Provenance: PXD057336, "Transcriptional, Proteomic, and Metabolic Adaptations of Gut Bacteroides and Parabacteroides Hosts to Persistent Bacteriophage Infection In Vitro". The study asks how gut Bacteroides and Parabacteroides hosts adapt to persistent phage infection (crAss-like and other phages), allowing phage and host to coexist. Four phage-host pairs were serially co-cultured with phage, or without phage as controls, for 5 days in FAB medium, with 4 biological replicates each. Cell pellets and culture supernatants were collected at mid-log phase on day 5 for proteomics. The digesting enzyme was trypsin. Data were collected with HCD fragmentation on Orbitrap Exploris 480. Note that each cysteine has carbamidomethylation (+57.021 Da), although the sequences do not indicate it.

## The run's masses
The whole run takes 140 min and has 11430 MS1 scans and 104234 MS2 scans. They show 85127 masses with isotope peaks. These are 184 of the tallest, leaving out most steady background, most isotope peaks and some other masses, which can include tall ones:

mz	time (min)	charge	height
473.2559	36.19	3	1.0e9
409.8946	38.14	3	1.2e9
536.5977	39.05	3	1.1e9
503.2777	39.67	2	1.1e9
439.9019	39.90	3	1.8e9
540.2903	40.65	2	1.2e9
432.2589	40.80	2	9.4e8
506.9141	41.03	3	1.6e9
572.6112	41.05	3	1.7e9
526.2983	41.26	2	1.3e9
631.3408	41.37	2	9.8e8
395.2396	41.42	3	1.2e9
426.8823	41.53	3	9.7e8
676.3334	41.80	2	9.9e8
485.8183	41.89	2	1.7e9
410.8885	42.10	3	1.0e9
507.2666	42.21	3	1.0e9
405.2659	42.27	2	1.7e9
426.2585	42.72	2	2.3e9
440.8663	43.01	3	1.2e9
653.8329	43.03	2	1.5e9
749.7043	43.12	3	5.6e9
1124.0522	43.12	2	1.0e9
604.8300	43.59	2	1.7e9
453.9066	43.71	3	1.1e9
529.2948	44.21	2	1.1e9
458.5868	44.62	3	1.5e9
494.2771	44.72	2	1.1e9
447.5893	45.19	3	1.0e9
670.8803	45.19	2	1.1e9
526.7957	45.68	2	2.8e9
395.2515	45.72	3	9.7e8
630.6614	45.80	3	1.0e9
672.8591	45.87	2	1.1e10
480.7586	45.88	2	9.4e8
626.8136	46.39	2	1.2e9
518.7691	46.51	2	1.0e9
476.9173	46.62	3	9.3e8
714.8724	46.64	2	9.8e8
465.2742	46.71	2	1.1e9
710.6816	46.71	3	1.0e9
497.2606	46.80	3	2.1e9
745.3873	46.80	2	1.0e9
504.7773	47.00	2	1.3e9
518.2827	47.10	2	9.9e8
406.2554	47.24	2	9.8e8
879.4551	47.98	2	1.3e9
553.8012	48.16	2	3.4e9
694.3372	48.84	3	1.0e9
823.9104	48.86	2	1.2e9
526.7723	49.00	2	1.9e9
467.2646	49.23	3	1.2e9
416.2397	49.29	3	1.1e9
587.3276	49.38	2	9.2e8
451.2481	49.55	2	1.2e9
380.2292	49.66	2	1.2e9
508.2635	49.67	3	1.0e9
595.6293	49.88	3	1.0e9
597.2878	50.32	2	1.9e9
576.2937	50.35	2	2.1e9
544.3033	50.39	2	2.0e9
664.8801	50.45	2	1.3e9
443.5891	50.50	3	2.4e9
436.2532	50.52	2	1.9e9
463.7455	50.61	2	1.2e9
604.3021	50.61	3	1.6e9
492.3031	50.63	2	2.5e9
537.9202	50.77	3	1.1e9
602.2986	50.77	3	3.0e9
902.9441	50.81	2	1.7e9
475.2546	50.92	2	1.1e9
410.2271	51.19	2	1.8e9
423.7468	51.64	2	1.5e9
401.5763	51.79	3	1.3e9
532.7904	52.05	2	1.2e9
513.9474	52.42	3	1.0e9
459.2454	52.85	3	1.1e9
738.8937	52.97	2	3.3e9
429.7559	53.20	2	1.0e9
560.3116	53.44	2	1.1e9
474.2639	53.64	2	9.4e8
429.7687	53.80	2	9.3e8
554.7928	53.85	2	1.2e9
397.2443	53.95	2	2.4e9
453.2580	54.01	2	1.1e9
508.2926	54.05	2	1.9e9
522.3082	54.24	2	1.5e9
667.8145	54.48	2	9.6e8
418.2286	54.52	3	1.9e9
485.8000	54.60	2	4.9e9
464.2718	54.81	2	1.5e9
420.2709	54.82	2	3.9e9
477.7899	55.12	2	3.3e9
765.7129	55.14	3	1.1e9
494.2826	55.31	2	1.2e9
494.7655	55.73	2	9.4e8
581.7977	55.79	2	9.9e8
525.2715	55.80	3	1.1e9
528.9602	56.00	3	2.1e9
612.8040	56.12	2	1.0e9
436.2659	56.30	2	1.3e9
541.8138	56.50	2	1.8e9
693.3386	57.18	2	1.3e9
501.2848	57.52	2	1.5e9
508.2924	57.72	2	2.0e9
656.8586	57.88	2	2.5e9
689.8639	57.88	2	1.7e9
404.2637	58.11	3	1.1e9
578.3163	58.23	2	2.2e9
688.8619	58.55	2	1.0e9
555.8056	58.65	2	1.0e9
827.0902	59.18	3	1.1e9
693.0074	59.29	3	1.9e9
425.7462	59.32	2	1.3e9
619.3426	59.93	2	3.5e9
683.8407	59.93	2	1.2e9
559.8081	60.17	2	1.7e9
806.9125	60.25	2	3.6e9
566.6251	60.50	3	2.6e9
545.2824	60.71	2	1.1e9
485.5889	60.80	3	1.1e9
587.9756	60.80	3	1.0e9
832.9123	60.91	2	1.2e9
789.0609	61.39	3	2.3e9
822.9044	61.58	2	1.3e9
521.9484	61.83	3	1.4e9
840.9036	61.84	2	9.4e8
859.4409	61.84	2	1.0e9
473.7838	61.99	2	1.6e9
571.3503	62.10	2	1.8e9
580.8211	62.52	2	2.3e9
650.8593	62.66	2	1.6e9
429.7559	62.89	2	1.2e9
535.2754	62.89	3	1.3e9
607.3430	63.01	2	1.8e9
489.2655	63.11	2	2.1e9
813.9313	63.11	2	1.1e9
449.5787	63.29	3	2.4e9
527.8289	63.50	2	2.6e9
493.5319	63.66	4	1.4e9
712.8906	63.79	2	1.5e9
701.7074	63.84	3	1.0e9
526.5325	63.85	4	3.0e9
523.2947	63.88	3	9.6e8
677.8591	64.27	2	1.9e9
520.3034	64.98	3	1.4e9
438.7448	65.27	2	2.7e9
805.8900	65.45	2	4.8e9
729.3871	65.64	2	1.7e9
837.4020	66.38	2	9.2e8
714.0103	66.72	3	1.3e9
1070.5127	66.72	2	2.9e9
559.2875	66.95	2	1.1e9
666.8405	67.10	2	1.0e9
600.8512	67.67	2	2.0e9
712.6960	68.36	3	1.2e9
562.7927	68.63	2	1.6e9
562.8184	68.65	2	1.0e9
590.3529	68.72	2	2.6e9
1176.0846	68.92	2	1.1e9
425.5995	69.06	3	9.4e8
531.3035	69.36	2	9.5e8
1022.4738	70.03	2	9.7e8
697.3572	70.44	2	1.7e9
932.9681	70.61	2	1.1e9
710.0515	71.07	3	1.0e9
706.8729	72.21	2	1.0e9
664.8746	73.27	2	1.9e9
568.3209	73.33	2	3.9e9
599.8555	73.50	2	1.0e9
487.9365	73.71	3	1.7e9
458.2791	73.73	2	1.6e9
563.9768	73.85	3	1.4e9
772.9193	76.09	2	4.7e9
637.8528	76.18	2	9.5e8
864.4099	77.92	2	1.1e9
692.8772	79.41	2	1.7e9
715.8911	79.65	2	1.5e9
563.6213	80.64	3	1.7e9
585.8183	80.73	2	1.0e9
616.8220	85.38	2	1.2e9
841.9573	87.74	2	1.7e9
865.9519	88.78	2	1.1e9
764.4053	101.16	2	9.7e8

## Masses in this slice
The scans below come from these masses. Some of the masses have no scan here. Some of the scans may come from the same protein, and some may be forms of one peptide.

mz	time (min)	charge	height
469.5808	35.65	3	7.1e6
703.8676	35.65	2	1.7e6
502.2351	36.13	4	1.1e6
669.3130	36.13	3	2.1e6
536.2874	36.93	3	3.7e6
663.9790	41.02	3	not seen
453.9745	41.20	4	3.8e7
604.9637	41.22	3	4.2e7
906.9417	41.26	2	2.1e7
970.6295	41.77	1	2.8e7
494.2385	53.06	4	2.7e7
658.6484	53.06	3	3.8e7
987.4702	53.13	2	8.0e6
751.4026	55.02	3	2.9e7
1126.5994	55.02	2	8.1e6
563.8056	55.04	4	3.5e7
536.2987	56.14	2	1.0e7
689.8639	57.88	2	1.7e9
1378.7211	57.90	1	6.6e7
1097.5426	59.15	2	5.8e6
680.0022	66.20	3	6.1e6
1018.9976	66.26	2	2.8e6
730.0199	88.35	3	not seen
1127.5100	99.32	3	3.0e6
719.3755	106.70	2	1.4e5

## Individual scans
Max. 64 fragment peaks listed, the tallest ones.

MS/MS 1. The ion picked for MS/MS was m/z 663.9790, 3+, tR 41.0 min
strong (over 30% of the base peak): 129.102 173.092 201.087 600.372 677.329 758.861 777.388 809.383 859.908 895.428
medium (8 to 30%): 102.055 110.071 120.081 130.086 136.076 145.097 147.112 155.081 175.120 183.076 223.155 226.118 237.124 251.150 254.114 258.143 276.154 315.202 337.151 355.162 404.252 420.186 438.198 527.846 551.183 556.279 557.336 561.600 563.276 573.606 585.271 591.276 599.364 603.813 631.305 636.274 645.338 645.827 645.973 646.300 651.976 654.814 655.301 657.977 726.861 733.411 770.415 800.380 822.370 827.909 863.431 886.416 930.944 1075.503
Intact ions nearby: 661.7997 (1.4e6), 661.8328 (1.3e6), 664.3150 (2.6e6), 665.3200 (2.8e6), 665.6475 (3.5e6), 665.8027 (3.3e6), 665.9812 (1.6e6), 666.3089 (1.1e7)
Best candidate: EAATTYM[Oxidation]REGMESIKEK
Match confidence: 0.65
Other possibilities: EAATTYMREGM[Oxidation]ESIKEK (0.35)
Positional isomers that this scan does not fully resolve.
Fragment matches, taking the likeliest candidate: 102.055 [a1]; 129.102 [y1-H2O]; 130.086 [y1-NH3]; 136.076 [imm. Y]; 147.112 [y1]; 173.092 [a2]; 183.076 [b2-H2O]; 201.087 [b2]; 254.114 [b3-H2O]; 258.143 [y2-H2O]; 276.154 [y2]; 355.162 [b4-H2O]; 404.252 [y3]; 573.606 [y14+++]; 603.813 [y10++]; 657.977 [prec-H2O+++]; 677.329 [y11++]; 726.861 [y12-CH4SO++]; 733.411 [y6]; 758.861 [y12++]; 777.388 [y13-CH4SO++]; 800.380 [y13-H2O++]; 809.383 [y13++]; 827.909 [y14-CH4SO++]; 859.908 [y14++]; 863.431 [y15-CH4SO++]; 886.416 [y15-H2O++]; 895.428 [y15++]; 930.944 [y16++]

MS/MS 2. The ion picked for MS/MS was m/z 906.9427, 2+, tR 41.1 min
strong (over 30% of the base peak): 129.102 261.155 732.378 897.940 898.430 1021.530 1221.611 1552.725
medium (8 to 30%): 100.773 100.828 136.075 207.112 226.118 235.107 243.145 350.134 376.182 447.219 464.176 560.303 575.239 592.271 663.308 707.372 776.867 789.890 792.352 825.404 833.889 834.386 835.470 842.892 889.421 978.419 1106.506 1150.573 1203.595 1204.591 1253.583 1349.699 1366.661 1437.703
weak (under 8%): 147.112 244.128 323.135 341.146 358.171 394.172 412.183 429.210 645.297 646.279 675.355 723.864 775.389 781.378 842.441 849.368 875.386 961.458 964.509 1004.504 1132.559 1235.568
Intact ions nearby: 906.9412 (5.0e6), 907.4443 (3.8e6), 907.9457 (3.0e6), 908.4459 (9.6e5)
Best candidate: YADNKAEGEKFLADNK
Match confidence: 0.99
Fragment matches: 129.102 [y1-H2O]; 136.075 [imm. Y]; 147.112 [y1]; 207.112 [a2]; 235.107 [b2]; 243.145 [y2-H2O]; 244.128 [y2-NH3]; 261.155 [y2]; 350.134 [b3]; 358.171 [y3-H2O]; 376.182 [y3]; 429.210 [y4-H2O]; 447.219 [y4]; 464.176 [b4]; 560.303 [y5]; 592.271 [b5]; 645.297 [b6-H2O]; 646.279 [b6-NH3]; 663.308 [b6]; 675.355 [y12++]; 707.372 [y6]; 723.864 [y13-NH3++]; 732.378 [y13++]; 776.867 [b14++]; 781.378 [y14-NH3++]; 789.890 [y14++]; 792.352 [b7]; 825.404 [y15++]; 833.889 [b15++]; 834.386 [b15++ 13C]; 835.470 [y7]; 849.368 [b8]; 897.940 [prec-H2O++]; 898.430 [prec-NH3++]; 964.509 [y8]; 978.419 [b9]; 1004.504 [y9-NH3]; 1021.530 [y9]; 1106.506 [b10]; 1132.559 [y10-H2O]; 1150.573 [y10]; 1203.595 [y11-H2O]; 1204.591 [y11-NH3]; 1221.611 [y11]; 1235.568 [b11-H2O]; 1253.583 [b11]; 1349.699 [y12]; 1366.661 [b12]; 1437.703 [b13]; 1552.725 [b14]

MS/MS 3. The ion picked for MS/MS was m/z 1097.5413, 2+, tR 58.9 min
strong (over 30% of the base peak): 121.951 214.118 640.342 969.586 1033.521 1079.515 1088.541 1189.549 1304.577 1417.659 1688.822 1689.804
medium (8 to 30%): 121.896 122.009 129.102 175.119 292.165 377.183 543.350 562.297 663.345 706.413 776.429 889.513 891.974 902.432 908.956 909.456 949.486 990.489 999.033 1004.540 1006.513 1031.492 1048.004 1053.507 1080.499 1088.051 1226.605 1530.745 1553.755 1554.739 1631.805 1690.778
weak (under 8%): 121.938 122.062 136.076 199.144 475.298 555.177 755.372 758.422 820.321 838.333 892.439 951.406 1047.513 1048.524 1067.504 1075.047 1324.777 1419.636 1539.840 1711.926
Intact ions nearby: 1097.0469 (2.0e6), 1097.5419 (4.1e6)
Best candidate: VNYKGTLIDGTEFDSSYKR at M+1
Match confidence: 0.99
Fragment matches: 136.076 [imm. Y]; 175.119 [y1]; 214.118 [b2]; 292.165 [int(YK)]; 377.183 [b3]; 562.297 [b5]; 640.342 [y5]; 663.345 [b6]; 755.372 [y6]; 758.422 [b7-H2O]; 776.429 [b7]; 889.513 [b8]; 902.432 [y7]; 908.956 [y16++]; 909.456 [y16++ 13C]; 990.489 [y17++]; 1004.540 [b9]; 1031.492 [y8]; 1047.513 [y18++]; 1088.051 [prec-H2O++]; 1088.541 [prec-NH3++]; 1189.549 [y10]; 1304.577 [y11]; 1417.659 [y12]; 1530.745 [y13]; 1553.755 [b14]; 1631.805 [y14]; 1688.822 [y15]

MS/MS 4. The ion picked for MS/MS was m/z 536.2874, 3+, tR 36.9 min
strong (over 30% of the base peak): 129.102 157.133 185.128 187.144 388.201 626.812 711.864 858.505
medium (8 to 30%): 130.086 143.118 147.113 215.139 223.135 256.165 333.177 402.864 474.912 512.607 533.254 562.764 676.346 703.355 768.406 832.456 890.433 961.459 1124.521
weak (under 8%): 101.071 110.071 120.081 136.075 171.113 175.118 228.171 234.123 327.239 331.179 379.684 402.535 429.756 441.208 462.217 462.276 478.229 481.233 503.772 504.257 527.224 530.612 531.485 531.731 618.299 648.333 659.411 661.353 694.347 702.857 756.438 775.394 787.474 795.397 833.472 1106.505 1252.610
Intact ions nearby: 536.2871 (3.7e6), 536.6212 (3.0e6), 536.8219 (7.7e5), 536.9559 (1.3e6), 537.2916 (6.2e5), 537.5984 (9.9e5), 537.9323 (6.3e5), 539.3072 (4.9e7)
Best candidate: ALAVKYADNKAEGEK
Match confidence: 0.99
Fragment matches: 129.102 [y1-H2O]; 130.086 [y1-NH3]; 136.075 [imm. Y]; 143.118 [int(AV-CO)]; 147.113 [y1]; 157.133 [a2]; 171.113 [int(AV)]; 185.128 [b2]; 228.171 [a3]; 256.165 [b3]; 331.179 [y6++]; 333.177 [y3]; 379.684 [y7-NH3++]; 388.201 [y7++]; 462.217 [y4]; 474.912 [y13+++]; 478.229 [int(KYAD)]; 481.233 [y9++]; 512.607 [y14+++]; 530.612 [prec-NH3+++]; 533.254 [y5]; 562.764 [y10++]; 618.299 [y11-NH3++]; 626.812 [y11++]; 661.353 [y6]; 676.346 [y12++]; 702.857 [y13-H2O++]; 703.355 [y13-NH3++]; 711.864 [y13++]; 768.406 [y14++]; 775.394 [y7]; 832.456 [b8]; 961.459 [y9]; 1106.505 [y10-H2O]; 1124.521 [y10]; 1252.610 [y11]

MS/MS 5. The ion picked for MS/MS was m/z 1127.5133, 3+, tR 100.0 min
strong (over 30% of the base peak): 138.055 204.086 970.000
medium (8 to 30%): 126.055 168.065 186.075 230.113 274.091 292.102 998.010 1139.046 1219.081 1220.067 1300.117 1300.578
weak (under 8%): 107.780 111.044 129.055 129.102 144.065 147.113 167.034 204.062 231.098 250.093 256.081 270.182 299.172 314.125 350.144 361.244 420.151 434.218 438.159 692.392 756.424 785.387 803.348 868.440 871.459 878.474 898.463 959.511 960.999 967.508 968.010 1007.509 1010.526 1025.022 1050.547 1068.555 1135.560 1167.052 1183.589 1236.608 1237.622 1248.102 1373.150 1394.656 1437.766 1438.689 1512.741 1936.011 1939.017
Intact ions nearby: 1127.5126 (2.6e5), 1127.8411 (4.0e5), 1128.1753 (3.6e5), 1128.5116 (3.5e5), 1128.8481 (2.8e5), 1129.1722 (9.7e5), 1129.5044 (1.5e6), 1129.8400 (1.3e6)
Best candidate: no reliable match

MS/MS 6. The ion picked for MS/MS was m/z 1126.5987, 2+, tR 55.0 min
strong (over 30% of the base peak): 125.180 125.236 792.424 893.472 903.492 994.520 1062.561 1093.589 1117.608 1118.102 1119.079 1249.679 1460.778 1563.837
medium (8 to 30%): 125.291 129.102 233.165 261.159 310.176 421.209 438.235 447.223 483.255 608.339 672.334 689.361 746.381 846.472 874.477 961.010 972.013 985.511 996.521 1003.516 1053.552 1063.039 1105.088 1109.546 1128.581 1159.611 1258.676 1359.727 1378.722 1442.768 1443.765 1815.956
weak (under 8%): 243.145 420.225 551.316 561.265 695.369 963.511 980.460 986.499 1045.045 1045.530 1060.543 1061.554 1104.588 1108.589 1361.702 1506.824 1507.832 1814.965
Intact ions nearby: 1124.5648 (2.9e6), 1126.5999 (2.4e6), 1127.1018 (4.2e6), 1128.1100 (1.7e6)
Best candidate: FLADNKGKEGVVTTPSGLQYK
Match confidence: 0.99
Fragment matches: 129.102 [y1-H2O]; 233.165 [a2]; 243.145 [int(NK)]; 261.159 [b2]; 310.176 [y2]; 420.225 [y3-H2O]; 421.209 [y3-NH3]; 438.235 [y3]; 447.223 [b4]; 483.255 [int(PSGLQ)]; 551.316 [y4]; 561.265 [b5]; 608.339 [y5]; 672.334 [b6-NH3]; 689.361 [b6]; 695.369 [y6]; 746.381 [b7]; 792.424 [y7]; 846.472 [y16++]; 874.477 [b8]; 893.472 [y8]; 903.492 [y17++]; 961.010 [y18++]; 963.511 [b19-NH3++]; 972.013 [b19++]; 985.511 [b9-H2O]; 986.499 [b9-NH3]; 994.520 [y9]; 996.521 [y19++]; 1003.516 [b9]; 1053.552 [b20++]; 1060.543 [b10]; 1061.554 [b10 13C]; 1093.589 [y10]; 1159.611 [b11]; 1249.679 [y12]; 1258.676 [b12]; 1359.727 [b13]; 1361.702 [y13-NH3]; 1378.722 [y13]; 1442.768 [b14-H2O]; 1443.765 [b14-H2O 13C]; 1460.778 [b14]; 1506.824 [y14]; 1507.832 [y14 13C]; 1563.837 [y15]; 1814.965 [b18]; 1815.956 [b18 13C]

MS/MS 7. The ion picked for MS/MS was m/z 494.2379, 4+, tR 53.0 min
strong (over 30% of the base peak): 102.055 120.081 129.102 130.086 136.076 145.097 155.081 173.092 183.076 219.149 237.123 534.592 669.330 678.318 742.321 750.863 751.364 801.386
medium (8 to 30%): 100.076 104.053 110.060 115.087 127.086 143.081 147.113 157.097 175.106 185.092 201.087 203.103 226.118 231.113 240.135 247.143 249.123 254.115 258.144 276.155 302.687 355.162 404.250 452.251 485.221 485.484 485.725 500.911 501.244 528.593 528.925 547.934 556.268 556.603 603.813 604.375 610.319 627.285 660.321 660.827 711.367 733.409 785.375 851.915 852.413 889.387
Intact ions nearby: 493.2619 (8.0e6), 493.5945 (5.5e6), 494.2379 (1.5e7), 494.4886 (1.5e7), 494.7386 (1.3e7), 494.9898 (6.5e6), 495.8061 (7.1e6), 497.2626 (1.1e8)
Best candidate: EAATTYMREGMESIKEK
Match confidence: 0.99
Fragment matches: 102.055 [a1]; 104.053 [imm. M]; 115.087 [int(AA-CO)]; 129.102 [y1-H2O]; 130.086 [y1-NH3]; 136.076 [imm. Y]; 143.081 [int(AA)]; 147.113 [y1]; 173.092 [a2]; 175.106 [int(TT-CO)]; 183.076 [b2-H2O]; 185.092 [int(TT-H2O)]; 201.087 [b2]; 203.103 [int(TT)]; 254.115 [b3-H2O]; 258.144 [y2-H2O]; 276.155 [y2]; 302.687 [y5++]; 355.162 [b4-H2O]; 404.250 [y3]; 500.911 [y12+++]; 501.244 [y12+++ 13C]; 534.592 [y13+++]; 603.813 [y10++]; 660.321 [y11-H2O++]; 660.827 [y11-H2O++ 13C]; 669.330 [y11++]; 733.409 [y6]; 750.863 [y12++]; 751.364 [y12++ 13C]; 801.386 [y13++]; 851.915 [y14++]; 852.413 [y14++ 13C]

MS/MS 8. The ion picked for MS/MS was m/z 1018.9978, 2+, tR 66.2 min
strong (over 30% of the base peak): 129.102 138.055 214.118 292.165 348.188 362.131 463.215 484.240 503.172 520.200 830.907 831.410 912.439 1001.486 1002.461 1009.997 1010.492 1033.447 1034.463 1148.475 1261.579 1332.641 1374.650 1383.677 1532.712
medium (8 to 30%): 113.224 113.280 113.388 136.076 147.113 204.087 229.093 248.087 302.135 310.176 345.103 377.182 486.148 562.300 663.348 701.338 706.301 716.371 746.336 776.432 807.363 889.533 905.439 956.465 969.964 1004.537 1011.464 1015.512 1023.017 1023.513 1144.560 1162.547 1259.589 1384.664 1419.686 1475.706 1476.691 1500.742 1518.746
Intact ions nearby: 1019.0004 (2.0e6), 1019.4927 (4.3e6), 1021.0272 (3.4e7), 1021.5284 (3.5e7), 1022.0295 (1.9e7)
Best candidate: VNYKGTLIDGTEFDSSYK
Match confidence: 0.99
Fragment matches: 129.102 [y1-H2O]; 136.076 [imm. Y]; 147.113 [y1]; 214.118 [b2]; 292.165 [y2-H2O]; 310.176 [y2]; 377.182 [b3]; 484.240 [y4]; 562.300 [b5]; 663.348 [b6]; 746.336 [y6]; 776.432 [b7]; 830.907 [y15++]; 831.410 [y15++ 13C]; 912.439 [y16++]; 1004.537 [b9]; 1009.997 [prec-H2O++]; 1010.492 [prec-H2O++ 13C]; 1033.447 [y9]; 1148.475 [y10]; 1374.650 [y12]; 1532.712 [y14]

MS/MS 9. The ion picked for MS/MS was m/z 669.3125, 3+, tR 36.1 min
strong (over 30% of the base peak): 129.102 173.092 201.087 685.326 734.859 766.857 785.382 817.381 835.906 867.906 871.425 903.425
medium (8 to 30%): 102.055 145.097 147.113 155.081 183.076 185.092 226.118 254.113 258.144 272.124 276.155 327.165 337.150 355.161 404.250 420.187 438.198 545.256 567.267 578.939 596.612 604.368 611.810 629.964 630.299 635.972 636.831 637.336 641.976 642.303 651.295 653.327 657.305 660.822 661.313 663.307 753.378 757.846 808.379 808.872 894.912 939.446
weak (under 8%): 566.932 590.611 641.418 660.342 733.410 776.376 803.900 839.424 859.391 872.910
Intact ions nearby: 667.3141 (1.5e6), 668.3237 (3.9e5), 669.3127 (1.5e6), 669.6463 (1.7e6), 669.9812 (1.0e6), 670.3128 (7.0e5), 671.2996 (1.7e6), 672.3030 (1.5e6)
Relative to scan 7, the neutral mass is about 31.99 Da heavier. The peaks in common include that scan's b2, y1, y2, y3 and y6. Shifted by that mass, divided by the ion's charge: scan 7's y11++ to 685.326, y12++ to 766.857, y13++ to 817.381, y14++ to 867.906.
Best candidate: EAATTYM[Oxidation]REGM[Oxidation]ESIKEK
Match confidence: 0.99
Fragment matches: 102.055 [a1]; 129.102 [y1-H2O]; 147.113 [y1]; 173.092 [a2]; 183.076 [b2-H2O]; 201.087 [b2]; 254.113 [b3-H2O]; 258.144 [y2-H2O]; 272.124 [b3]; 276.155 [y2]; 355.161 [b4-H2O]; 404.250 [y3]; 578.939 [y14+++]; 604.368 [y5]; 611.810 [y10++]; 653.327 [y11-CH4SO++]; 663.307 [prec-H2O+++]; 685.326 [y11++]; 733.410 [y6]; 734.859 [y12-CH4SO++]; 757.846 [y12-H2O++]; 766.857 [y12++]; 785.382 [y13-CH4SO++]; 808.379 [y13-H2O++]; 808.872 [y13-NH3++]; 817.381 [y13++]; 835.906 [y14-CH4SO++]; 859.391 [y14-NH3++]; 867.906 [y14++]; 871.425 [y15-CH4SO++]; 894.912 [y15-NH3++]; 903.425 [y15++]

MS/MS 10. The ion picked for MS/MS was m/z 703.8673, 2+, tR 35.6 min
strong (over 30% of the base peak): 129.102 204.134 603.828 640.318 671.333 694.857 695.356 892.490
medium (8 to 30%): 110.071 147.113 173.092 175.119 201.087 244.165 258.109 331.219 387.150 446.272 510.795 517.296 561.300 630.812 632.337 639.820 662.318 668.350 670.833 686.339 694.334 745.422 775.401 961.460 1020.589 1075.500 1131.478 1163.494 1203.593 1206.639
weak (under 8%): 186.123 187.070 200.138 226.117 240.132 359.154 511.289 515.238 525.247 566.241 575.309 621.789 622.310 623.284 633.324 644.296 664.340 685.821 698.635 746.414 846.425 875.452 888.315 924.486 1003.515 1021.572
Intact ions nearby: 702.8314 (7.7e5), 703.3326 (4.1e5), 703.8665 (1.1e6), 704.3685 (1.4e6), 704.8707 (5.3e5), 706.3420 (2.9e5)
Best candidate: AEGEKFLADNKGK
Match confidence: 0.99
Fragment matches: 129.102 [y1-H2O]; 147.113 [y1]; 173.092 [a2]; 186.123 [y2-H2O]; 187.070 [int(EG)]; 201.087 [b2]; 204.134 [y2]; 258.109 [b3]; 359.154 [a4]; 387.150 [b4]; 446.272 [y4]; 510.795 [y9++]; 515.238 [b5]; 561.300 [y5]; 575.309 [y10++]; 603.828 [y11++]; 622.310 [b12-NH3++]; 630.812 [b12++]; 632.337 [y6]; 644.296 [b6-H2O]; 662.318 [b6]; 668.350 [y12++]; 694.857 [prec-H2O++]; 695.356 [prec-NH3++]; 745.422 [y7]; 775.401 [b7]; 846.425 [b8]; 875.452 [y8-NH3]; 892.490 [y8]; 961.460 [b9]; 1020.589 [y9]; 1075.500 [b10]; 1203.593 [b11]; 1206.639 [y11]

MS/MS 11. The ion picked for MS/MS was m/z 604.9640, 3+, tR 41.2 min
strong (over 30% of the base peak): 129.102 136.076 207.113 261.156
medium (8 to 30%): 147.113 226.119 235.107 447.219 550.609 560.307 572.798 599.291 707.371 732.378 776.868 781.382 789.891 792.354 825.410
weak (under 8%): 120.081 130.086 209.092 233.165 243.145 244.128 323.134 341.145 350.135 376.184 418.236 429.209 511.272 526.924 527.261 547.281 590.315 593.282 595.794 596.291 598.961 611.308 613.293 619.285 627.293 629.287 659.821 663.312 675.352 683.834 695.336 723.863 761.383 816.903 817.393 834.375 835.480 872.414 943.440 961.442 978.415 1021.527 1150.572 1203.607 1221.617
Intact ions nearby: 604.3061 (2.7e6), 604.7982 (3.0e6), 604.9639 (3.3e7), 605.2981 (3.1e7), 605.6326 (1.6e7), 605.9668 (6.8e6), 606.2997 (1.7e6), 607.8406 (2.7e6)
The same neutral mass as scan 2, at another charge and at about the same time. Shared peaks include that scan's y6, y9, y10, y11, y12++, y13++, y14++ and y15++.
Best candidate: YADNKAEGEKFLADNK
Match confidence: 0.99
Fragment matches: 120.081 [imm. F]; 129.102 [y1-H2O]; 130.086 [y1-NH3]; 136.076 [imm. Y]; 147.113 [y1]; 207.113 [a2]; 235.107 [b2]; 243.145 [y2-H2O]; 244.128 [y2-NH3]; 261.156 [y2]; 350.135 [b3]; 376.184 [y3]; 418.236 [y7++]; 429.209 [y4-H2O]; 447.219 [y4]; 511.272 [y9++]; 550.609 [y15+++]; 560.307 [y5]; 598.961 [prec-H2O+++]; 599.291 [prec-NH3+++]; 611.308 [y11++]; 627.293 [b11++]; 663.312 [b6]; 675.352 [y12++]; 683.834 [b12++]; 707.371 [y6]; 723.863 [y13-NH3++]; 732.378 [y13++]; 776.868 [b14++]; 781.382 [y14-NH3++]; 789.891 [y14++]; 792.354 [b7]; 816.903 [y15-NH3++]; 825.410 [y15++]; 978.415 [b9]; 1021.527 [y9]; 1150.572 [y10]; 1203.607 [y11-H2O]; 1221.617 [y11]

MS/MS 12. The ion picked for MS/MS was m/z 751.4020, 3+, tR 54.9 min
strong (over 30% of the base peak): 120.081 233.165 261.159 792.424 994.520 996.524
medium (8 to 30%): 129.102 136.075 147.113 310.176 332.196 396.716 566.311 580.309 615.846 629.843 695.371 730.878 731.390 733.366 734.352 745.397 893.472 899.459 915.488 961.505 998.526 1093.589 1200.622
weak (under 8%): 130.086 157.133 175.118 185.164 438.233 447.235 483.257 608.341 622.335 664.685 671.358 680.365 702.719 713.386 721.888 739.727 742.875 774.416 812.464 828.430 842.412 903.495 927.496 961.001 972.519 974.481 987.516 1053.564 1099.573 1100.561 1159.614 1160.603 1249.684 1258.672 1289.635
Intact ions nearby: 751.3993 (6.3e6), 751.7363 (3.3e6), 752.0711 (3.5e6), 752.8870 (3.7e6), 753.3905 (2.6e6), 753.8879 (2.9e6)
The same neutral mass as scan 6, at another charge and at about the same time. Shared peaks include that scan's y7, y8, y9, y10, y12, y17++, y18++ and y19++.
Best candidate: FLADNKGKEGVVTTPSGLQYK
Match confidence: 0.99
Fragment matches: 120.081 [imm. F]; 129.102 [y1-H2O]; 130.086 [y1-NH3]; 136.075 [imm. Y]; 147.113 [y1]; 233.165 [a2]; 261.159 [b2]; 310.176 [y2]; 332.196 [b3]; 396.716 [y7++]; 438.233 [y3]; 447.235 [y8++]; 483.257 [int(PSGLQ)]; 580.309 [b11++]; 608.341 [y5]; 629.843 [b12++]; 664.685 [y19+++]; 671.358 [b6-H2O]; 680.365 [b13++]; 695.371 [y6]; 721.888 [b14-H2O++]; 745.397 [prec-H2O+++]; 774.416 [y7-H2O]; 792.424 [y7]; 893.472 [y8]; 903.495 [y17++]; 961.001 [y18++]; 961.505 [y18++ 13C]; 987.516 [y19-H2O++]; 994.520 [y9]; 996.524 [y19++]; 1093.589 [y10]; 1159.614 [b11]; 1249.684 [y12]; 1258.672 [b12]

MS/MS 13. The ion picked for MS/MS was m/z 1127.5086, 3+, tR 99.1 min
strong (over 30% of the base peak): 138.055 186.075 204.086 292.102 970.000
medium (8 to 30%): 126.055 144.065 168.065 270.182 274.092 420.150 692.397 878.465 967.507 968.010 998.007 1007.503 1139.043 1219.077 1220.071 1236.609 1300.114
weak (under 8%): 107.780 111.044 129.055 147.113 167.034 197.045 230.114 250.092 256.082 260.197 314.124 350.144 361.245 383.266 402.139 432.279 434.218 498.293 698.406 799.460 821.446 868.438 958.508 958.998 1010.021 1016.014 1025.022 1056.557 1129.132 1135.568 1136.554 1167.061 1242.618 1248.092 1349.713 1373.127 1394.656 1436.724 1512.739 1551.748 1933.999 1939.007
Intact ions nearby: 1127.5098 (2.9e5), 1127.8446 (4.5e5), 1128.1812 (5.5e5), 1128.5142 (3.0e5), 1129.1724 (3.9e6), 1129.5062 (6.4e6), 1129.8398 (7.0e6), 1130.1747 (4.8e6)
Best candidate: unassigned

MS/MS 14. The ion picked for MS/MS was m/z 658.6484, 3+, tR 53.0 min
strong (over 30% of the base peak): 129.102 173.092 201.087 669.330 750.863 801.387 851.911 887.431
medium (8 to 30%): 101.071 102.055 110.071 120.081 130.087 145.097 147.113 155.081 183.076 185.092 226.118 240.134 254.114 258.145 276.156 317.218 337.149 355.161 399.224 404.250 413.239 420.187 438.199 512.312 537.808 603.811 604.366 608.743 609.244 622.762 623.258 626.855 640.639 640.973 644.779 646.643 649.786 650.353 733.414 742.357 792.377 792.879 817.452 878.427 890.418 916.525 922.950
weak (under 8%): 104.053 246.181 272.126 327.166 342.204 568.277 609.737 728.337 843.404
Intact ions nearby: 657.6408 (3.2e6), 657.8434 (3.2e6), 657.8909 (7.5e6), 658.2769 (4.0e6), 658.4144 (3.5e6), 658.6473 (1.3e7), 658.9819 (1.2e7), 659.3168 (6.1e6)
Same neutral mass as scan 7, at another charge and at about the same time. The peaks in common include scan 7's y2, y3, y6, y10++, y11++, y12++, y13++ and y14++.
Best candidate: EAATTYMREGMESIKEK
Match confidence: 0.99
Fragment matches: 102.055 [a1]; 104.053 [imm. M]; 129.102 [y1-H2O]; 130.087 [y1-NH3]; 147.113 [y1]; 173.092 [a2]; 183.076 [b2-H2O]; 201.087 [b2]; 254.114 [b3-H2O]; 258.145 [y2-H2O]; 272.126 [b3]; 276.156 [y2]; 355.161 [b4-H2O]; 404.250 [y3]; 568.277 [y14+++]; 603.811 [y10++]; 604.366 [y5]; 669.330 [y11++]; 733.414 [y6]; 742.357 [y12-NH3++]; 750.863 [y12++]; 792.377 [y13-H2O++]; 792.879 [y13-NH3++]; 801.387 [y13++]; 843.404 [y14-NH3++]; 851.911 [y14++]; 878.427 [y15-H2O++]; 887.431 [y15++]; 922.950 [y16++]

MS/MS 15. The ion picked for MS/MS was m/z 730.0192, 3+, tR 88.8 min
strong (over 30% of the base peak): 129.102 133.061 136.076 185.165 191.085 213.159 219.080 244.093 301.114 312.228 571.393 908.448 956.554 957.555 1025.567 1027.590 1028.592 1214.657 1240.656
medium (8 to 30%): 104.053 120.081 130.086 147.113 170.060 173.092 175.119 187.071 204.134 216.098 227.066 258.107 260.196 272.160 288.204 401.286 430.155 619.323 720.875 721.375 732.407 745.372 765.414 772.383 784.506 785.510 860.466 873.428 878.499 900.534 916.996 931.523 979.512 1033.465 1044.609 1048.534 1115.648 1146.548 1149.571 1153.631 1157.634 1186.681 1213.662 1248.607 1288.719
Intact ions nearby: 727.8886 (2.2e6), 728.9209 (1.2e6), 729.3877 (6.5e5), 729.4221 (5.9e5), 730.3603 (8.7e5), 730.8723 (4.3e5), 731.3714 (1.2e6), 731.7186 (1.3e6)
Best candidate: TSEKDLAYMTGMQIGQMVGK
Match confidence: 0.90
Fragment matches: 104.053 [imm. M]; 129.102 [y1-H2O]; 130.086 [y1-NH3]; 136.076 [imm. Y]; 147.113 [y1]; 204.134 [y2]; 619.323 [y6]; 732.407 [y7]; 745.372 [b7]; 860.466 [y8]; 1048.534 [y10]; 1149.571 [y11]
Likely co-fragmented peptide: M[Oxidation]ASQFLNDLYLK (2+, m/z 729.86): 219.080 [b2]; 260.196 [y2]; 765.414 [y6]; 878.499 [y7]; 1025.567 [y8]; 1153.631 [y9]; 1240.656 [y10]

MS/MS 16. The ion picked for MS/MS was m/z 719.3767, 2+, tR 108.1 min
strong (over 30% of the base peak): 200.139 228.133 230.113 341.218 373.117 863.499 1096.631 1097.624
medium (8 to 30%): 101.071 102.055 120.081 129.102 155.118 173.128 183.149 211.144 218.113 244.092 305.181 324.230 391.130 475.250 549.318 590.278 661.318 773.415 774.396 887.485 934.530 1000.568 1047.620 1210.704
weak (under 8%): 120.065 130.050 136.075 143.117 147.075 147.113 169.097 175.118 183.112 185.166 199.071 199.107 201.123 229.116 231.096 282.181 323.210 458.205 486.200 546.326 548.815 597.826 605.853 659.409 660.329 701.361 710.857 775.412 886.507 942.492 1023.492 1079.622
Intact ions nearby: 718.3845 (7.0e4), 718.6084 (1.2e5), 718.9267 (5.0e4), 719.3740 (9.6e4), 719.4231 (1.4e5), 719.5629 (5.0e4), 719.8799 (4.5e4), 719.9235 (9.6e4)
Best candidate: ENM[Oxidation]LAGFIAGITGK
Match confidence: 0.99
Fragment matches: 102.055 [a1]; 120.081 [imm. F]; 129.102 [y1-H2O]; 147.113 [y1]; 244.092 [b2]; 305.181 [y3]; 373.117 [b3-H2O]; 391.130 [b3]; 486.200 [b4-H2O]; 546.326 [y6]; 597.826 [y12++]; 659.409 [y7]; 710.857 [prec-NH3++]; 863.499 [y9]; 934.530 [y10]; 1047.620 [y11]

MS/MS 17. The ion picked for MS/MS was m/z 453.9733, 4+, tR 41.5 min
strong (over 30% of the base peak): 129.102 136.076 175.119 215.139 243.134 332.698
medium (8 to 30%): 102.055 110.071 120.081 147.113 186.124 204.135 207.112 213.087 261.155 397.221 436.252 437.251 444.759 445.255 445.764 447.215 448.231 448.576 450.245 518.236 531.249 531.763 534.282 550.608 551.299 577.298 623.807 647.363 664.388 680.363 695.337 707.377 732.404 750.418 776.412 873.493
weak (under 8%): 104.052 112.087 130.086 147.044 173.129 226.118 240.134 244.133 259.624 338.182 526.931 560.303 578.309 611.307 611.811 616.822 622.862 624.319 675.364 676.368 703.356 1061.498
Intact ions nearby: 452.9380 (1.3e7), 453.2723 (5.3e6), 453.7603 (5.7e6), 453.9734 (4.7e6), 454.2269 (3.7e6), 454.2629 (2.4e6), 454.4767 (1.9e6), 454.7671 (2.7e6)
The same neutral mass as scan 11, at another charge and at about the same time. The peaks in common include that scan's y1, y2, y4, y5, y6, y11++, y12++ and y15+++.
Best candidate: YADNKAEGEKFLADNK
Match confidence: 0.99
Fragment matches: 102.055 [imm. E]; 120.081 [imm. F]; 129.102 [y1-H2O]; 130.086 [y1-NH3]; 136.076 [imm. Y]; 147.113 [y1]; 207.112 [a2]; 244.133 [y2-NH3]; 261.155 [y2]; 447.215 [y4]; 526.931 [y14+++]; 550.608 [y15+++]; 560.303 [y5]; 611.307 [y11++]; 611.811 [y11++ 13C]; 675.364 [y12++]; 707.377 [y6]

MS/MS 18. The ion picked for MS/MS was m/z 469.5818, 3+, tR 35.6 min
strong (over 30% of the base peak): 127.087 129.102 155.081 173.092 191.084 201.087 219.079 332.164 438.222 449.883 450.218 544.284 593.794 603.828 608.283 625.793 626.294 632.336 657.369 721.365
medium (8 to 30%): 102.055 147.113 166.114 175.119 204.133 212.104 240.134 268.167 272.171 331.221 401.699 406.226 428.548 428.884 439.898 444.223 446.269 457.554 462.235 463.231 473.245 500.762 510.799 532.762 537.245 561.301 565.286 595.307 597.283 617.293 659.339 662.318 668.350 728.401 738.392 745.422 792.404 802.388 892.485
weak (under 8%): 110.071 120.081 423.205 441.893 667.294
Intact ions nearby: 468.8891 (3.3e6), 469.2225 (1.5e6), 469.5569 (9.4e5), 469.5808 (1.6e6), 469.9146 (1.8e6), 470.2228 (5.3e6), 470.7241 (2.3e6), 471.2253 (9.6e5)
The same neutral mass as scan 10, in a different charge state and at about the same time. Shared peaks include scan 10's y4, y5, y6, y7, y8, y9++, y11++ and y12++.
Best candidate: AEGEKFLADNKGK
Match confidence: 0.99
Fragment matches: 102.055 [imm. E]; 120.081 [imm. F]; 129.102 [y1-H2O]; 147.113 [y1]; 173.092 [a2]; 201.087 [b2]; 204.133 [y2]; 446.269 [y4]; 462.235 [int(GEKF)]; 510.799 [y9++]; 561.301 [y5]; 593.794 [b11-NH3++]; 595.307 [y11-NH3++]; 603.828 [y11++]; 632.336 [y6]; 659.339 [y12-H2O++]; 662.318 [b6]; 668.350 [y12++]; 728.401 [y7-NH3]; 745.422 [y7]; 892.485 [y8]
Likely co-fragmented peptide: M[Oxidation]AIANTM[Oxidation]R (2+, m/z 470.22): 175.119 [y1]; 219.079 [b2]; 332.164 [b3]; 423.205 [y3]; 537.245 [y4]; 608.283 [y5]; 721.365 [y6]; 792.404 [y7]

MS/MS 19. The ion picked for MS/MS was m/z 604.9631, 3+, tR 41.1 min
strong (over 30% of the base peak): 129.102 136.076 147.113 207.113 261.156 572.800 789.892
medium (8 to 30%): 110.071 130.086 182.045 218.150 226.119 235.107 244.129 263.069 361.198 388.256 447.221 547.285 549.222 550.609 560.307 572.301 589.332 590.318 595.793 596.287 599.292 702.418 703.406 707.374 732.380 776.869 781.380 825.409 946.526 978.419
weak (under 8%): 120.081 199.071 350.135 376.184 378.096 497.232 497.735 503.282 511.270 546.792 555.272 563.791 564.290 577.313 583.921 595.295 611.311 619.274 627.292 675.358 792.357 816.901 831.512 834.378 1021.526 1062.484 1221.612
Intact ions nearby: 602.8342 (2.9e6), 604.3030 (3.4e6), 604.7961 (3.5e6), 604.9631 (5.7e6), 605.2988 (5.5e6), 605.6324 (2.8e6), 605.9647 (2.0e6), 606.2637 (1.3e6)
Same precursor as scan 11 and at about the same time. Shared peaks include scan 11's y9++, y11, y11++, y12++, y13++, y14++, y15++ and y15+++.
Best candidate: YADNKAEGEKFLADNK
Match confidence: 0.99
Fragment matches: 120.081 [imm. F]; 129.102 [y1-H2O]; 130.086 [y1-NH3]; 136.076 [imm. Y]; 147.113 [y1]; 207.113 [a2]; 235.107 [b2]; 244.129 [y2-NH3]; 261.156 [y2]; 350.135 [b3]; 376.184 [y3]; 447.221 [y4]; 511.270 [y9++]; 550.609 [y15+++]; 560.307 [y5]; 599.292 [prec-NH3+++]; 611.311 [y11++]; 627.292 [b11++]; 675.358 [y12++]; 707.374 [y6]; 732.380 [y13++]; 776.869 [b14++]; 781.380 [y14-NH3++]; 789.892 [y14++]; 792.357 [b7]; 816.901 [y15-NH3++]; 825.409 [y15++]; 978.419 [b9]; 1021.526 [y9]; 1221.612 [y11]
Likely co-fragmented peptide: DM[Oxidation]DKLSNGLAK (2+, m/z 604.31): 218.150 [y2]; 263.069 [b2]; 378.096 [b3]; 388.256 [y4]; 589.332 [y6]; 619.274 [b5]; 702.418 [y7]

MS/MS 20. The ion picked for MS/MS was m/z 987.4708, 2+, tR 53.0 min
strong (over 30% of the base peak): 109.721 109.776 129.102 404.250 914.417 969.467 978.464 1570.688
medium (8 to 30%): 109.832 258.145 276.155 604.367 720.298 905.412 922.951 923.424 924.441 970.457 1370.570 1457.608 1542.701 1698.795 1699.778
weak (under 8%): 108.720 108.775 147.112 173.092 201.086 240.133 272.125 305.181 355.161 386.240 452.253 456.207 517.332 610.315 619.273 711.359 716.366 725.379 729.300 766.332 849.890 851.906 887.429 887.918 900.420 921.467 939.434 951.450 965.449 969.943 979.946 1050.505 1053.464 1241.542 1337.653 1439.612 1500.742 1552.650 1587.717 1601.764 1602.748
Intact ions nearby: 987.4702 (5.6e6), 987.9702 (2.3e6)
The same neutral mass as scan 14, at another charge and at about the same time. Recurring here: scan 14's b3, y1, y2, y3, y5, y14++, y15++ and y16++.
Best candidate: EAATTYMREGMESIKEK
Match confidence: 0.99
Fragment matches: 129.102 [y1-H2O]; 147.112 [y1]; 173.092 [a2]; 201.086 [b2]; 258.145 [y2-H2O]; 272.125 [b3]; 276.155 [y2]; 355.161 [b4-H2O]; 386.240 [y3-H2O]; 404.250 [y3]; 456.207 [b5-H2O]; 517.332 [y4]; 604.367 [y5]; 619.273 [b6-H2O]; 720.298 [b13-H2O++]; 729.300 [b13++]; 849.890 [b15++]; 851.906 [y14++]; 887.429 [y15++]; 905.412 [b16-H2O++]; 914.417 [b16++]; 921.467 [y8]; 922.951 [y16++]; 924.441 [b8]; 978.464 [prec-H2O++]; 1050.505 [y9]; 1053.464 [b9]; 1241.542 [b11]; 1337.653 [y11]; 1370.570 [b12]; 1439.612 [b13-H2O]; 1457.608 [b13]; 1500.742 [y12]; 1542.701 [a14]; 1552.650 [b14-H2O]; 1570.688 [b14]; 1601.764 [y13]; 1698.795 [b15]

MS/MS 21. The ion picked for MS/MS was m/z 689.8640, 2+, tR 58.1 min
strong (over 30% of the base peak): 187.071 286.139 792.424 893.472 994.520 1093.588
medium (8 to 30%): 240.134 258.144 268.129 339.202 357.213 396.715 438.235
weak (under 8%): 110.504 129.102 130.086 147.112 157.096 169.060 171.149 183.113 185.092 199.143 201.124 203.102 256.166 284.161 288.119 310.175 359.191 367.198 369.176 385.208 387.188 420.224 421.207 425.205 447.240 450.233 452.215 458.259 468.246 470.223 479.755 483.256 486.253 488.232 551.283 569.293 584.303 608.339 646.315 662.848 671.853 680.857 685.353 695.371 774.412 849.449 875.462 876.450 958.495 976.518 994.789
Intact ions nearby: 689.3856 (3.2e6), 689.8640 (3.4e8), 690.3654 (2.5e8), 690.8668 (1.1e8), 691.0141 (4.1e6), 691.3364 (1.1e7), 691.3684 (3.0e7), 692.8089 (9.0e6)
Relative to scan 6, this peptide measures about 873.47 Da lighter. The peaks in common include that scan's y2, y3, y5, y6, y7, y8, y9 and y10. Shifted by that mass: that scan's b10 to 187.071 (b2 here), b11 to 286.139 (b3 here), b12 to 385.208 (b4 here), b13 to 486.253 (b5 here).
Best candidate: EGVVTTPSGLQYK
Match confidence: 0.99
Fragment matches: 129.102 [y1-H2O]; 130.086 [y1-NH3]; 147.112 [y1]; 157.096 [int(GV)]; 169.060 [b2-H2O]; 171.149 [int(VV-CO)]; 183.113 [int(VT-H2O)]; 185.092 [int(PS)]; 187.071 [b2]; 199.143 [int(VV)]; 201.124 [int(VT)]; 203.102 [int(TT)]; 256.166 [int(GVV)]; 258.144 [a3]; 268.129 [b3-H2O]; 286.139 [b3]; 310.175 [y2]; 357.213 [a4]; 367.198 [b4-H2O]; 385.208 [b4]; 387.188 [int(TTPS)]; 396.715 [y7++]; 420.224 [y3-H2O]; 421.207 [y3-NH3]; 438.235 [y3]; 447.240 [y8++]; 458.259 [a5]; 468.246 [b5-H2O]; 483.256 [int(PSGLQ)]; 486.253 [b5]; 569.293 [b6-H2O]; 608.339 [y5]; 646.315 [int(PSGLQY)]; 680.857 [prec-H2O++]; 695.371 [y6]; 774.412 [y7-H2O]; 792.424 [y7]; 875.462 [y8-H2O]; 876.450 [y8-NH3]; 893.472 [y8]; 976.518 [y9-H2O]; 994.520 [y9]; 1093.588 [y10]

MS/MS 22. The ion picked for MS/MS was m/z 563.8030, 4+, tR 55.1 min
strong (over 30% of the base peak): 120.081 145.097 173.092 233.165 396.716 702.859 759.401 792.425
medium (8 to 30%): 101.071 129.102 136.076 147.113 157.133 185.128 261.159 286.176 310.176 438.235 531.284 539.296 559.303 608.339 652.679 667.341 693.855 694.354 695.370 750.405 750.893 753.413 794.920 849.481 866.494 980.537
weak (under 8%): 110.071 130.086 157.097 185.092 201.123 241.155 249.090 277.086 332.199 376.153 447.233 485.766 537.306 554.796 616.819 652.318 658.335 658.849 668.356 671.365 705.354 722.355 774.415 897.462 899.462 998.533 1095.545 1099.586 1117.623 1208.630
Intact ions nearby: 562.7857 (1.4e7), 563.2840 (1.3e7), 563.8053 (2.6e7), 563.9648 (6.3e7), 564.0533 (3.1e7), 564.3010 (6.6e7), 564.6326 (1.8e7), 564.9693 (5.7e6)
The same neutral mass as scan 6, in a different charge state and at about the same time. The peaks in common include that scan's b2, y2, y3, y5, y6 and y7.
Best candidate: FLADNKGKEGVVTTPSGLQYK
Match confidence: 0.90
Fragment matches: 101.071 [imm. Q]; 120.081 [imm. F]; 129.102 [y1-H2O]; 130.086 [y1-NH3]; 136.076 [imm. Y]; 147.113 [y1]; 233.165 [a2]; 261.159 [b2]; 310.176 [y2]; 332.199 [b3]; 396.716 [y7++]; 438.235 [y3]; 559.303 [prec-H2O++++]; 608.339 [y5]; 671.365 [b13-H2O++]; 695.370 [y6]; 774.415 [y7-H2O]; 792.425 [y7]
Likely co-fragmented peptide: TAIATDHNITLTGAYK (3+, m/z 563.96): 173.092 [b2]; 286.176 [b3]; 753.413 [y7]; 866.494 [y8]; 980.537 [y9]

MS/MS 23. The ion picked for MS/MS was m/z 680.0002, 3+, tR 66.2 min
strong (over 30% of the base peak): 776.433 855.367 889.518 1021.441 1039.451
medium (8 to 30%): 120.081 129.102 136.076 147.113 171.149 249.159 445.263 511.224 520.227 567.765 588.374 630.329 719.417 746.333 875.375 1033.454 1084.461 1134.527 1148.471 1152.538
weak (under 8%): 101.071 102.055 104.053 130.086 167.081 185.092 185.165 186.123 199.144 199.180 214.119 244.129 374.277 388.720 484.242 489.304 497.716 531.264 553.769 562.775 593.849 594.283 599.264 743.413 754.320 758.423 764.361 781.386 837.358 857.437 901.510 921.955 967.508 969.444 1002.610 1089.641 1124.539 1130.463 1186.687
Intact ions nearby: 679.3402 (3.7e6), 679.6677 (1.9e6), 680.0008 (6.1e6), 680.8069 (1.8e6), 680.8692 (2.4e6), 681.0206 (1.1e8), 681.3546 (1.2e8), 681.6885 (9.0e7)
Best candidate: VNYKGTLIDGTEFDSSYK at M+1
Match confidence: 0.99
Fragment matches: 102.055 [imm. E]; 120.081 [imm. F]; 129.102 [y1-H2O]; 130.086 [y1-NH3]; 136.076 [imm. Y]; 147.113 [y1]; 186.123 [a2]; 214.119 [b2]; 388.720 [b7++]; 445.263 [b8++]; 484.242 [y4]; 599.264 [y5]; 746.333 [y6]; 758.423 [b7-H2O]; 776.433 [b7]; 875.375 [y7]; 889.518 [b8]; 969.444 [y17++]; 1033.454 [y9]; 1130.463 [y10-H2O]; 1148.471 [y10]

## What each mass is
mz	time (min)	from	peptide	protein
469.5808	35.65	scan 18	AEGEKFLADNKGK	Peptidyl-prolyl cis-trans isomerase (A0A4Q5HIP4)
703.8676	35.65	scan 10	AEGEKFLADNKGK	Peptidyl-prolyl cis-trans isomerase (A0A4Q5HIP4)
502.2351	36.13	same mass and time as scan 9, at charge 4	EAATTYM[Oxidation]REGM[Oxidation]ESIKEK	Peptidyl-prolyl cis-trans isomerase (A0A4Q5HIP4)
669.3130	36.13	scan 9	EAATTYM[Oxidation]REGM[Oxidation]ESIKEK	Peptidyl-prolyl cis-trans isomerase (A0A4Q5HIP4)
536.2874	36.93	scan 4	ALAVKYADNKAEGEK	Peptidyl-prolyl cis-trans isomerase (A0A4Q5HIP4)
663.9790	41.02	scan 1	EAATTYM[Oxidation]REGMESIKEK (site uncertain)	Peptidyl-prolyl cis-trans isomerase (A0A4Q5HIP4)
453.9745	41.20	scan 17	YADNKAEGEKFLADNK	Peptidyl-prolyl cis-trans isomerase (A0A4Q5HIP4)
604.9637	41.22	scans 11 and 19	YADNKAEGEKFLADNK	Peptidyl-prolyl cis-trans isomerase (A0A4Q5HIP4)
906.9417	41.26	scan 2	YADNKAEGEKFLADNK	Peptidyl-prolyl cis-trans isomerase (A0A4Q5HIP4)
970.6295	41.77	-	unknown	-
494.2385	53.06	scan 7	EAATTYMREGMESIKEK	Peptidyl-prolyl cis-trans isomerase (A0A4Q5HIP4)
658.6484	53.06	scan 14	EAATTYMREGMESIKEK	Peptidyl-prolyl cis-trans isomerase (A0A4Q5HIP4)
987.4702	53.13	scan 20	EAATTYMREGMESIKEK	Peptidyl-prolyl cis-trans isomerase (A0A4Q5HIP4)
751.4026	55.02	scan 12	FLADNKGKEGVVTTPSGLQYK	Peptidyl-prolyl cis-trans isomerase (A0A4Q5HIP4)
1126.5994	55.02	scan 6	FLADNKGKEGVVTTPSGLQYK	Peptidyl-prolyl cis-trans isomerase (A0A4Q5HIP4)
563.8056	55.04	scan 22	FLADNKGKEGVVTTPSGLQYK	Peptidyl-prolyl cis-trans isomerase (A0A4Q5HIP4)
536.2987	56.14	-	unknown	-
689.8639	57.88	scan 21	EGVVTTPSGLQYK	Peptidyl-prolyl cis-trans isomerase (A0A4Q5HIP4)
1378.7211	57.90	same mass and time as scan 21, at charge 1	EGVVTTPSGLQYK	Peptidyl-prolyl cis-trans isomerase (A0A4Q5HIP4)
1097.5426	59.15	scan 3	VNYKGTLIDGTEFDSSYKR at M+1	Peptidyl-prolyl cis-trans isomerase (A0A4Q5HIP4)
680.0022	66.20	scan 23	VNYKGTLIDGTEFDSSYK at M+1	Peptidyl-prolyl cis-trans isomerase (A0A4Q5HIP4)
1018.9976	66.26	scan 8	VNYKGTLIDGTEFDSSYK	Peptidyl-prolyl cis-trans isomerase (A0A4Q5HIP4)
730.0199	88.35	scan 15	TSEKDLAYMTGMQIGQMVGK	Peptidyl-prolyl cis-trans isomerase (A0A4Q5HIP4)
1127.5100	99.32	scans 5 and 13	unknown	-
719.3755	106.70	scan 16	ENM[Oxidation]LAGFIAGITGK	Peptidyl-prolyl cis-trans isomerase (A0A4Q5HIP4)

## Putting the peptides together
- Scans 1, 2, 3, 4, 6, 7, 8, 9, 10, 11, 12, 14, 15, 16, 17, 18, 19, 20, 21, 22 and 23: 10 peptides of Peptidyl-prolyl cis-trans isomerase (EAJ06_00045, A0A4Q5HIP4, Bacteroides intestinalis). These scans cover residues 75-94, 116-129, 136-188 and 206-224 of its 288 residues.